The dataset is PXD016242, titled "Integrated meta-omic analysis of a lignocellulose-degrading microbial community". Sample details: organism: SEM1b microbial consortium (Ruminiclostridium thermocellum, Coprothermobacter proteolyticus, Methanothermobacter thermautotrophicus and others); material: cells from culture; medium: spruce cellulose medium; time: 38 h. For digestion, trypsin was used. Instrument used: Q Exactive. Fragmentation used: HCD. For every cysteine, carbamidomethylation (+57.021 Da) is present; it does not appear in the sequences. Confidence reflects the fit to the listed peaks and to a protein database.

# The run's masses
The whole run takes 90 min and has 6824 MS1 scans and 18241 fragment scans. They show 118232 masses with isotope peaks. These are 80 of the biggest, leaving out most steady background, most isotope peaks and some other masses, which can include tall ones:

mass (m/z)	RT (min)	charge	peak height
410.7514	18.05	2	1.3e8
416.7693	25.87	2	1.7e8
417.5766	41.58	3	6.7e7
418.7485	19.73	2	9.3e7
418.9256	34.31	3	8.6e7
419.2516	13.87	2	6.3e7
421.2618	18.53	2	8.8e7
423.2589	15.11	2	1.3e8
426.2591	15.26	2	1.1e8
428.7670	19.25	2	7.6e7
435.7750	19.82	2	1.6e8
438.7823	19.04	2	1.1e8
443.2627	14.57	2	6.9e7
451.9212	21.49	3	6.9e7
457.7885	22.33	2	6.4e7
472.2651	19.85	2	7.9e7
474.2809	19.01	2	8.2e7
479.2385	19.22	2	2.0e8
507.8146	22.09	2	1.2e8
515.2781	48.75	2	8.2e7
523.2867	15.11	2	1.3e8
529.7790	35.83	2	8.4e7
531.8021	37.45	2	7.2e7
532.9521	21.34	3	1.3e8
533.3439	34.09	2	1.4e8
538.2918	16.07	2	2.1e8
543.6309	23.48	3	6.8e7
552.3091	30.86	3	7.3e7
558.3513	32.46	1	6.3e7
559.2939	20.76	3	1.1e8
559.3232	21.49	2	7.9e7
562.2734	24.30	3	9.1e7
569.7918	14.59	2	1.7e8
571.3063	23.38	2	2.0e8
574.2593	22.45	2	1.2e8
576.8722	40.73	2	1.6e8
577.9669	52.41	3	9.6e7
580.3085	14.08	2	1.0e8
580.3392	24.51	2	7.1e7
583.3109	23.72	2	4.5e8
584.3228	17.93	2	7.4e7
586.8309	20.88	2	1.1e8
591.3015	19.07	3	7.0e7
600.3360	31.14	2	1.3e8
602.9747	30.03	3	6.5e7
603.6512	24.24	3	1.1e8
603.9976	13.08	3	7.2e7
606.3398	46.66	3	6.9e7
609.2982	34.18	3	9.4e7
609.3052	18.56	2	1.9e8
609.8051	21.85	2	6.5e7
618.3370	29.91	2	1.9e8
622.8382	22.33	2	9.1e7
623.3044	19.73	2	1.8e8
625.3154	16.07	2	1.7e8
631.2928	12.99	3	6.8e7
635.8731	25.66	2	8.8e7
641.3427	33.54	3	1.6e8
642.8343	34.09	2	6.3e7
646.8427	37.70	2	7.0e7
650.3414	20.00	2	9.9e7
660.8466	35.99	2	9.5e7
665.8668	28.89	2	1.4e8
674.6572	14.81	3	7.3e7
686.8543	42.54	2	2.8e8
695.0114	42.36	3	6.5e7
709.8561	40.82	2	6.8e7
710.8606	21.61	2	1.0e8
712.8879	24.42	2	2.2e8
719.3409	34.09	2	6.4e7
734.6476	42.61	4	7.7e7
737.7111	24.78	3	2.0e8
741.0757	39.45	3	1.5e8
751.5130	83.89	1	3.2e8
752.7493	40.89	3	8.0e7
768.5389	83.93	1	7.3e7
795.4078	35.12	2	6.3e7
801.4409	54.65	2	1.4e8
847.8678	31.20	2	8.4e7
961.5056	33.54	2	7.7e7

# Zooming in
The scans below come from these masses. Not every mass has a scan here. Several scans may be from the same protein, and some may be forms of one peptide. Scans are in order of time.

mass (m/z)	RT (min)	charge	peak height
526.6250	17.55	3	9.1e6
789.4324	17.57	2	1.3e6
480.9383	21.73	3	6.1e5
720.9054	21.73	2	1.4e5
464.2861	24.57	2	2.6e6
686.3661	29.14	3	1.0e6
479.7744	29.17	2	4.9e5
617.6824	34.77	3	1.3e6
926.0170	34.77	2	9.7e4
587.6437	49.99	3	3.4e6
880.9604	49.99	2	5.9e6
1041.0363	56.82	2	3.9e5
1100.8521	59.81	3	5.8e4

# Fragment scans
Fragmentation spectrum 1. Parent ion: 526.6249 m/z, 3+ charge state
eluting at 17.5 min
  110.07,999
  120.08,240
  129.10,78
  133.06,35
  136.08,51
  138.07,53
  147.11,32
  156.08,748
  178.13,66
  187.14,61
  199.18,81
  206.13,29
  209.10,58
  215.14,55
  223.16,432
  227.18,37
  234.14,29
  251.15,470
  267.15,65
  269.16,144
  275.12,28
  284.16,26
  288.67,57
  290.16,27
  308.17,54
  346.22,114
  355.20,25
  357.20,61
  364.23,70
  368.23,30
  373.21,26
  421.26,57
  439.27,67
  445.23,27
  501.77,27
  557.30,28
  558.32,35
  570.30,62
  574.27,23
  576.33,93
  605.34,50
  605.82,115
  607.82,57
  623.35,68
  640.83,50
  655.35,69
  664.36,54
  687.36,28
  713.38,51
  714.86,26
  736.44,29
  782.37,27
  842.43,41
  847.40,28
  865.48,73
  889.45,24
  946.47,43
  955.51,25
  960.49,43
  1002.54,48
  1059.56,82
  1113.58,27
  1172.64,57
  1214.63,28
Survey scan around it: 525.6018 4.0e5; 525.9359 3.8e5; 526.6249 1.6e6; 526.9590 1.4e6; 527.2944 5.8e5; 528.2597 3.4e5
Peaks accounted for:
156.08,y1
269.16,y2
368.23,y3
439.27,y4
576.33,y5
288.67,y5^2
713.38,y6
357.20,y6^2
842.43,y7
955.51,y8
1113.58,y10
557.30,y10^2
1214.63,y11
607.82,y11^2
664.36,y12^2
251.15,b2
364.23,b3
623.35,b6
736.44,b7
865.48,b8
1002.54,b9
501.77,b9^2
570.30,b10^2
605.82,b11^2
655.35,b12^2
138.07,y1-H2O
421.26,y4-H2O
346.22,b3-H2O
605.34,b6-H2O
223.16,a2
187.14,int(IT-CO)
199.18,int(LI-CO)
209.10,int(HA)
215.14,int(IT)
227.18,int(LI)
275.12,int(HH)
308.17,int(HAV)
373.21,int(ITSA)
445.23,int(HHAV)
110.07,imm. H
Peptide: HLITSAIEHHAVLH
Confidence in the match: confident

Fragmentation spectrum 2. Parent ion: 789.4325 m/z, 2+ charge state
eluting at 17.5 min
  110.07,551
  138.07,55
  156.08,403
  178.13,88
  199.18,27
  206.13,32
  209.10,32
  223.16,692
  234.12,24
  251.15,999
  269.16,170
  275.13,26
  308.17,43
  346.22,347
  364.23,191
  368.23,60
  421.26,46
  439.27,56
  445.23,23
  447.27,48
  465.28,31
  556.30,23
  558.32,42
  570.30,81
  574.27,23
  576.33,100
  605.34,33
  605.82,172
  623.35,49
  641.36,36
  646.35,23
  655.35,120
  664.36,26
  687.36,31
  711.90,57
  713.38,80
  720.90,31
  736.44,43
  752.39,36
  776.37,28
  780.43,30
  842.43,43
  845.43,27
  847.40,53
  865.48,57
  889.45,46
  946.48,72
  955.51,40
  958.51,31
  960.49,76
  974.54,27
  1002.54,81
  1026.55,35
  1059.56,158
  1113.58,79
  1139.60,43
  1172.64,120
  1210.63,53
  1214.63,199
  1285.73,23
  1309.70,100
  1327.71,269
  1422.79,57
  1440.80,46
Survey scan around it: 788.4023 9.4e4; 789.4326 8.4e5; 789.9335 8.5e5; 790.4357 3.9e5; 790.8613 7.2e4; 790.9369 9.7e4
The same neutral mass as scan 1, in a different charge state and at about the same time. The peaks in common include that scan's y4, y5, y6, y7, y8, y10, y11 and y12^2.
Peaks accounted for:
156.08,y1
269.16,y2
368.23,y3
439.27,y4
576.33,y5
713.38,y6
842.43,y7
955.51,y8
1026.55,y9
1113.58,y10
1214.63,y11
1327.71,y12
664.36,y12^2
1440.80,y13
720.90,y13^2
251.15,b2
364.23,b3
465.28,b4
623.35,b6
736.44,b7
865.48,b8
1002.54,b9
1139.60,b10
570.30,b10^2
1210.63,b11
605.82,b11^2
1309.70,b12
655.35,b12^2
1422.79,b13
711.90,b13^2
138.07,y1-H2O
421.26,y4-H2O
346.22,b3-H2O
447.27,b4-H2O
605.34,b6-H2O
646.35,b12-H2O^2
223.16,a2
974.54,a9
780.43,p-H2O^2
209.10,int(HA)
275.13,int(HH)
308.17,int(HAV)
445.23,int(HHAV)
110.07,imm. H
Peptide: HLITSAIEHHAVLH
Confidence in the match: confident

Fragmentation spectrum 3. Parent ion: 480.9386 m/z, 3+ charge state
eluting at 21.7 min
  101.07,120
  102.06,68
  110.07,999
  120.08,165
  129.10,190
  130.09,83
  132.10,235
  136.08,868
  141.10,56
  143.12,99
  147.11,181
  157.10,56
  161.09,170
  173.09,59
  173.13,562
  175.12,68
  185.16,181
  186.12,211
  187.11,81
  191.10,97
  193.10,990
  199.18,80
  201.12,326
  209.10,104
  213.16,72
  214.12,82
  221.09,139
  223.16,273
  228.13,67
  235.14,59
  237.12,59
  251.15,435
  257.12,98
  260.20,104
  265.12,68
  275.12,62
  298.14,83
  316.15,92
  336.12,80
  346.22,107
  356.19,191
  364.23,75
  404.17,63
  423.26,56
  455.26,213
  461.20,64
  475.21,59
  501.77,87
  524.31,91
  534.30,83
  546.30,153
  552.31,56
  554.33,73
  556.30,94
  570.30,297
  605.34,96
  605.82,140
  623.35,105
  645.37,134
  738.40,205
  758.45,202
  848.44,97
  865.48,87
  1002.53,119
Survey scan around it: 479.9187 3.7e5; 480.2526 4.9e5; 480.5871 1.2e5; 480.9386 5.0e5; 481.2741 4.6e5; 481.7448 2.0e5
Against scan 2, the neutral mass is about 137.06 Da lighter. Recurring here: that scan's b2, b3, b6, b8, b9, b10^2 and b11^2. Shifted by that mass: scan 2's y2 to 132.10 (y1 here).
Peaks accounted for:
132.10,y1
251.15,b2
364.23,b3
552.31,b5
623.35,b6
865.48,b8
1002.53,b9
501.77,b9^2
570.30,b10^2
605.82,b11^2
213.16,y2-H2O
346.22,b3-H2O
534.30,b5-H2O
605.34,b6-H2O
223.16,a2
404.17,int(EHH)
475.21,int(EHHA)
102.06,imm. E
110.07,imm. H
Peptide: HLITSAIEHHAVL
Confidence in the match: confident

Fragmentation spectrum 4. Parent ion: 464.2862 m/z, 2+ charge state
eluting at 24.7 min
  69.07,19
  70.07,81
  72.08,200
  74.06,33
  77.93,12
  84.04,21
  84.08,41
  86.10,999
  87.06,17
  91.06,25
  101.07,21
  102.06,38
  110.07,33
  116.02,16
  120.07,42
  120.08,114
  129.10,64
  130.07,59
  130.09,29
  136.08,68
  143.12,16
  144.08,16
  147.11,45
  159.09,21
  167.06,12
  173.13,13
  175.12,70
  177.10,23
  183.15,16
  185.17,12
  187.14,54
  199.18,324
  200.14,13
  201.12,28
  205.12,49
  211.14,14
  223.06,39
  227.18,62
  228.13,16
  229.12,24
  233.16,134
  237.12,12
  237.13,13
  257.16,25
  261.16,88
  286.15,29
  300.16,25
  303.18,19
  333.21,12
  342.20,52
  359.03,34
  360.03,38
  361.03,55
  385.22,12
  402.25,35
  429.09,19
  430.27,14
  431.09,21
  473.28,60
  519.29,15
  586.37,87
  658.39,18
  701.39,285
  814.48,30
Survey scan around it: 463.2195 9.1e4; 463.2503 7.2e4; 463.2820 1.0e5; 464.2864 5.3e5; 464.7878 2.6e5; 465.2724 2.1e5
Peaks accounted for:
175.12,y1
303.18,y2
402.25,y3
473.28,y4
586.37,y5
701.39,y6
814.48,y7
227.18,b2
342.20,b3
286.15,y2-NH3
385.22,y3-NH3
199.18,a2
200.14,int(VQ-CO)
201.12,int(ID-CO)
228.13,int(VQ)
229.12,int(ID)
300.16,int(DLA)
72.08,imm. V
84.04,imm. Q-NH3
86.10,imm. L/I
101.07,imm. Q
Peptide: LIDLAVQR
Confidence in the match: confident

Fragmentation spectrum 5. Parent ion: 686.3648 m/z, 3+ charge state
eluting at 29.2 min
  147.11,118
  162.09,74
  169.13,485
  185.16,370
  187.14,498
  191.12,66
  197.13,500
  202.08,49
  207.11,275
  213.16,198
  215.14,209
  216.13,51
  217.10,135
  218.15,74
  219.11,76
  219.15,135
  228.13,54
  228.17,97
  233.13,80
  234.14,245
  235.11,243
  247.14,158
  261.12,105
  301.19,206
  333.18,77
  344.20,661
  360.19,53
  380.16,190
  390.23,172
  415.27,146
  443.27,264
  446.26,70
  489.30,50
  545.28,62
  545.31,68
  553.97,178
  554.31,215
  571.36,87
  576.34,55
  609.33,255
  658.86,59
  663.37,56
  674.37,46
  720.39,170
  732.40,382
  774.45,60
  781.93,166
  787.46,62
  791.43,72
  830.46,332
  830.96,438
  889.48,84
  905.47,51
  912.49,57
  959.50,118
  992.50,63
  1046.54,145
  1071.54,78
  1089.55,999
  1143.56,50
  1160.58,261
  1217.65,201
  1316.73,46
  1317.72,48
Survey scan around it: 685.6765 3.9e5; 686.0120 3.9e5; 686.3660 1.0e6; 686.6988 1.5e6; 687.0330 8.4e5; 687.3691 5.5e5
Peaks accounted for:
147.11,y1
234.14,y2
390.23,y4
489.30,y5
576.34,y6
663.37,y7
720.39,y8
791.43,y9
905.47,y10
992.50,y11
1089.55,y12
545.28,y12^2
1217.65,y13
609.33,y13^2
1316.73,y14
658.86,y14^2
732.40,y15^2
781.93,y16^2
830.46,y17^2
553.97,y17^3
235.11,b2
216.13,y2-H2O
1071.54,y12-H2O
217.10,b2-H2O
380.16,b3-H2O
207.11,a2
169.13,int(PV-CO)
197.13,int(PV)
202.08,int(SN)
219.15,int(VF-CO)
228.17,int(VK)
233.13,int(YP-CO)
247.14,int(VF)
261.12,int(YP)
344.20,int(PVF)
360.19,int(YPV)
443.27,int(PVFV)
571.36,int(PVFVK)
554.31,y17^3+i
830.96,y17^2+i
1317.72,y14+i
Peptide: FSYPVFVKPSNAGSSVGVSK
Confidence in the match: confident

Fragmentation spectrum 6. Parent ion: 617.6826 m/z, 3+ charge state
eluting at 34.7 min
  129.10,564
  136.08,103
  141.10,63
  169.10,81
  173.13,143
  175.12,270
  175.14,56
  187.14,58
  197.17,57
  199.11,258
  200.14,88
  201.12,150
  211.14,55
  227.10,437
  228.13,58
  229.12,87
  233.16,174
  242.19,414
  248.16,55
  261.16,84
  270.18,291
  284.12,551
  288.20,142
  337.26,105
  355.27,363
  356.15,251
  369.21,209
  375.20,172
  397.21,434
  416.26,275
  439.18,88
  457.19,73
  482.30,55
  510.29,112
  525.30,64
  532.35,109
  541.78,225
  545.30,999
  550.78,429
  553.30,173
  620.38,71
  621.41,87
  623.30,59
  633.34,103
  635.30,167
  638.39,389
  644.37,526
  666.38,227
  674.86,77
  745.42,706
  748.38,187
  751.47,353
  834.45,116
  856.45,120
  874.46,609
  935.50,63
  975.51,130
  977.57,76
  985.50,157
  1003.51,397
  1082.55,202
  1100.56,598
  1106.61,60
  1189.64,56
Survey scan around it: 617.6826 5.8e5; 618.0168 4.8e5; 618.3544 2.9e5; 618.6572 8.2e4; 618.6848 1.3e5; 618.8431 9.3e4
Peaks accounted for:
175.12,y1
288.20,y2
416.26,y3
545.30,y4
644.37,y5
745.42,y6
874.46,y7
1003.51,y8
1100.56,y9
550.78,y9^2
242.19,b2
355.27,b3
638.39,b6
751.47,b7
977.57,b9
1106.61,b10
856.45,y7-H2O
985.50,y8-H2O
1082.55,y9-H2O
541.78,y9-H2O^2
337.26,b3-H2O
620.38,b6-H2O
1189.64,b11-H2O
141.10,int(PA-CO)
169.10,int(PA)
173.13,int(TV-CO)
199.11,int(PE-CO)
201.12,int(TV)
211.14,int(IP)
227.10,int(PE)
229.12,int(DL)
284.12,int(PAD)
356.15,int(PEE)
397.21,int(IPAD)
457.19,int(PEET)
623.30,int(PADLPE)
Peptide: IKIPADLPEETVEQIR
Confidence in the match: confident

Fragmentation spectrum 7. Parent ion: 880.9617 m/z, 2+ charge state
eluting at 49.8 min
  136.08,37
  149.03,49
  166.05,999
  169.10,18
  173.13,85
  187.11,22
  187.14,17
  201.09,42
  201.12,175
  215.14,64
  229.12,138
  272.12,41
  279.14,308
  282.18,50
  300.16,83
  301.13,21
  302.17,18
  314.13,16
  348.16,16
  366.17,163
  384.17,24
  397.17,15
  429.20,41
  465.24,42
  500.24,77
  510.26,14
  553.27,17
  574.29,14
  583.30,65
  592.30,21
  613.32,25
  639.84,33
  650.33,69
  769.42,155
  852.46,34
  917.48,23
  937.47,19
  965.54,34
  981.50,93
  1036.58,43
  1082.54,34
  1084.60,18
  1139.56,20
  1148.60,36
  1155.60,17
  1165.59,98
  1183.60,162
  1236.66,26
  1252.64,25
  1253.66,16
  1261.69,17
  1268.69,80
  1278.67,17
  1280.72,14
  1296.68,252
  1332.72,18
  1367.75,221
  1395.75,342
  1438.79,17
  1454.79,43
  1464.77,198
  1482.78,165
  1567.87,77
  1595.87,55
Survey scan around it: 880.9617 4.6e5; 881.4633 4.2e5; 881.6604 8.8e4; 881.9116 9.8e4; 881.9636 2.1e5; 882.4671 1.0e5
Peaks accounted for:
166.05,y1
279.14,y2
366.17,y3
465.24,y4
1148.60,y10
1261.69,y11
1332.72,y12
229.12,b2
300.16,b3
429.20,b4
500.24,b5
613.32,b6
769.42,b7
981.50,b9
1082.54,b10
1183.60,b11
592.30,b11^2
1296.68,b12
1395.75,b13
1482.78,b14
1595.87,b15
215.14,y2-CH4SO
302.17,y3-CH4SO
348.16,y3-H2O
1084.60,y10-CH4SO
1165.59,b11-H2O
583.30,b11-H2O^2
1278.67,b12-H2O
639.84,b12-H2O^2
1464.77,b14-H2O
201.12,a2
1155.60,a11
1268.69,a12
1367.75,a13
1454.79,a14
1567.87,a15
169.10,int(VS-H2O)
187.11,int(VS)
201.09,int(AE)
272.12,int(AEA)
314.13,int(PDT)
Peptide: DLAEAIRPDTTLVSIM[+15.9949]
Confidence in the match: confident

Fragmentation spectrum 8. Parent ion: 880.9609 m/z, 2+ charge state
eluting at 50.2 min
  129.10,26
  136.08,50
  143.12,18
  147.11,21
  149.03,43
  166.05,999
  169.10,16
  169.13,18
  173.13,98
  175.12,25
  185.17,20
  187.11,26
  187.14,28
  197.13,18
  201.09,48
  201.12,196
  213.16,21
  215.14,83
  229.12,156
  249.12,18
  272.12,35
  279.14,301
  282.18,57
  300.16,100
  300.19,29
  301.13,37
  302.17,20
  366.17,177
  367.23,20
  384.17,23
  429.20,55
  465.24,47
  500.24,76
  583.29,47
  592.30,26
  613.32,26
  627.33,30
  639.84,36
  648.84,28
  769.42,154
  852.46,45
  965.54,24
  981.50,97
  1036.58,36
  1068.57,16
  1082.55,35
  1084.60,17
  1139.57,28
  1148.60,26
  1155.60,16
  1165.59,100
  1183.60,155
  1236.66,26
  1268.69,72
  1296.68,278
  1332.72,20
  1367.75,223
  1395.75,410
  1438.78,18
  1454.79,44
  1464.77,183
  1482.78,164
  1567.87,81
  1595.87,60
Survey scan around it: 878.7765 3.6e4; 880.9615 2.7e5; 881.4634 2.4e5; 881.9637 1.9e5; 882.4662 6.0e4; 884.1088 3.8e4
The same precursor as scan 7 and at about the same time. The peaks in common include scan 7's b14, b15, y1, y2, y3, y4, y10 and y12.
Peaks accounted for:
166.05,y1
279.14,y2
366.17,y3
465.24,y4
1148.60,y10
1332.72,y12
229.12,b2
300.16,b3
429.20,b4
500.24,b5
613.32,b6
769.42,b7
981.50,b9
1082.55,b10
1183.60,b11
592.30,b11^2
1296.68,b12
648.84,b12^2
1395.75,b13
1482.78,b14
1595.87,b15
215.14,y2-CH4SO
302.17,y3-CH4SO
1084.60,y10-CH4SO
1165.59,b11-H2O
583.29,b11-H2O^2
639.84,b12-H2O^2
1464.77,b14-H2O
201.12,a2
1155.60,a11
1268.69,a12
1367.75,a13
1454.79,a14
1567.87,a15
169.10,int(VS-H2O)
185.17,int(LV-CO)
187.11,int(VS)
201.09,int(AE)
213.16,int(LV)
272.12,int(AEA)
282.18,int(LVS-H2O)
300.19,int(LVS)
627.33,int(PDTTLV)
Peptide: DLAEAIRPDTTLVSIM[+15.9949]
Confidence in the match: confident

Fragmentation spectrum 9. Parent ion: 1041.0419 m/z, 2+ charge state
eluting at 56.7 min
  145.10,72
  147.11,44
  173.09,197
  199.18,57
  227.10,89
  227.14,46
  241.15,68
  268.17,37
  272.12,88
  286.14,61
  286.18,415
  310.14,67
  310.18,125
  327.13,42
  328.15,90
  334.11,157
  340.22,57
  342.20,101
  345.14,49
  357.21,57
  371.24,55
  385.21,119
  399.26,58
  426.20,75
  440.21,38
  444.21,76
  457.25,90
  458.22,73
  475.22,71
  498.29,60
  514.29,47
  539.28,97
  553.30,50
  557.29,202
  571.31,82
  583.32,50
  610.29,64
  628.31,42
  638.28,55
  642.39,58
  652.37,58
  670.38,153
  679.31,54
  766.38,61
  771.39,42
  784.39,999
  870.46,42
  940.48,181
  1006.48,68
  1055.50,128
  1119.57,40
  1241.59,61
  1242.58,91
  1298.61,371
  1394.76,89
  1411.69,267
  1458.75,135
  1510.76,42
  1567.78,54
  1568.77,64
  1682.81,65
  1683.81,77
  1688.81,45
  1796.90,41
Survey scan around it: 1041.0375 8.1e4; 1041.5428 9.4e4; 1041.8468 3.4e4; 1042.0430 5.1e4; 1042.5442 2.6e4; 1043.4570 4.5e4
Peaks accounted for:
147.11,y1
310.18,y2
457.25,y3
784.39,y6
940.48,y8
1055.50,y9
1241.59,y10
1298.61,y11
1411.69,y12
1510.76,y13
1567.78,y14
1682.81,y15
173.09,b2
286.18,b3
399.26,b4
514.29,b5
571.31,b6
670.38,b7
440.21,y3-NH3
766.38,y6-H2O
268.17,b3-H2O
553.30,b6-H2O
652.37,b7-H2O
145.10,a2
227.10,int(PE)
272.12,int(DGV)
286.14,int(IDG)
310.14,int(PET-H2O)
328.15,int(PET)
342.20,int(IID)
385.21,int(IDGV)
475.22,int(PETF)
638.28,int(PETFY)
1242.58,y10+i
1568.77,y14+i
1683.81,y15+i
Peptide: TAIIDGVIGWDGVPETFYK
Confidence in the match: likely

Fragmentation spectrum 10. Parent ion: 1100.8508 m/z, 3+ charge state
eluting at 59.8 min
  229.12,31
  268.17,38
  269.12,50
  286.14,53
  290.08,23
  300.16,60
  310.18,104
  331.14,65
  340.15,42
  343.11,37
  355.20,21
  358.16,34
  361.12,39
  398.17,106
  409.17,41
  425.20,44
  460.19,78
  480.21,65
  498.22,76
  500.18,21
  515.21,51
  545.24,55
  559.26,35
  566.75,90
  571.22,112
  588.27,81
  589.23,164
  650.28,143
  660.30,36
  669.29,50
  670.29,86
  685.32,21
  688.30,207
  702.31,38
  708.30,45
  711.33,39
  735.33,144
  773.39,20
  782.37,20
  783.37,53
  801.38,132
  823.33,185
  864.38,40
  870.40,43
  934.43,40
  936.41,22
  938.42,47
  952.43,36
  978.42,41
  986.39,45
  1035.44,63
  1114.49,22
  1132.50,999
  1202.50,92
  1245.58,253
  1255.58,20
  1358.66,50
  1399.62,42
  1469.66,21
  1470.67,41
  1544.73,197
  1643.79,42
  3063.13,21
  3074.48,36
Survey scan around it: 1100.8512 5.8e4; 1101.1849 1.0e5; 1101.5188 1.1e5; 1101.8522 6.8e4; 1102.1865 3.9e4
Peaks accounted for:
310.18,y2
425.20,y3
588.27,y4
735.33,y5
864.38,y6
978.42,y7
1035.44,y8
1132.50,y9
566.75,y9^2
1245.58,y10
1358.66,y11
1544.73,y13
1643.79,y14
229.12,b2
358.16,b3
589.23,b5
688.30,b6
801.38,b7
1202.50,b11
1469.66,b14
1114.49,y9-H2O
1470.67,y12-NH3
340.15,b3-H2O
500.18,b4-H2O
571.22,b5-H2O
670.29,b6-H2O
783.37,b7-H2O
660.30,a6
773.39,a7
268.17,int(PVA)
269.12,int(PGN)
286.14,int(VGE)
290.08,int(EC)
300.16,int(GEI)
331.14,int(CAV)
343.11,int(ECA-H2O)
355.20,int(PVAS)
361.12,int(ECA)
398.17,int(PGNE)
460.19,int(VECA)
545.24,int(PGNEF)
708.30,int(PGNEFY)
Peptide: EVECAVLGNDDPVASTVGEIIPGNEFYDYK
Confidence in the match: confident

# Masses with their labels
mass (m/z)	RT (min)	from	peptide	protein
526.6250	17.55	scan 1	HLITSAIEHHAVLH	iscS1
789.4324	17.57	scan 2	HLITSAIEHHAVLH	iscS1
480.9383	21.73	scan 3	HLITSAIEHHAVL	iscS1
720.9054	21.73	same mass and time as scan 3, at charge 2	HLITSAIEHHAVL	iscS1
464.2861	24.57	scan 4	LIDLAVQR	ddl
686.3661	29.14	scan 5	FSYPVFVKPSNAGSSVGVSK	ddl
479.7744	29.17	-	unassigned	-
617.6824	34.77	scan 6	IKIPADLPEETVEQIR	ddl
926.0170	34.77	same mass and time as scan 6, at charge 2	IKIPADLPEETVEQIR	ddl
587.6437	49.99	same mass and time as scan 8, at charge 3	DLAEAIRPDTTLVSIM[+15.9949]	iscS1
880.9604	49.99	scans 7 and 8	DLAEAIRPDTTLVSIM[+15.9949]	iscS1
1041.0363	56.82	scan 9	TAIIDGVIGWDGVPETFYK (uncertain)	-
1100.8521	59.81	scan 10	EVECAVLGNDDPVASTVGEIIPGNEFYDYK	ddl

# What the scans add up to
- Scans 1, 2, 3, 7 and 8: 3 peptides of Cysteine desulfurase IscS (iscS1, L7VQR6, Thermoclostridium stercorarium). These scans cover residues 94-107 and 134-149 of its 396 residues.
- Scans 4, 5, 6 and 10: 4 peptides of D-alanine--D-alanine ligase (ddl, A3DGS7, Acetivibrio thermocellus). These scans cover residues 191-210, 241-270, 280-295 and 359-366 of its 376 residues.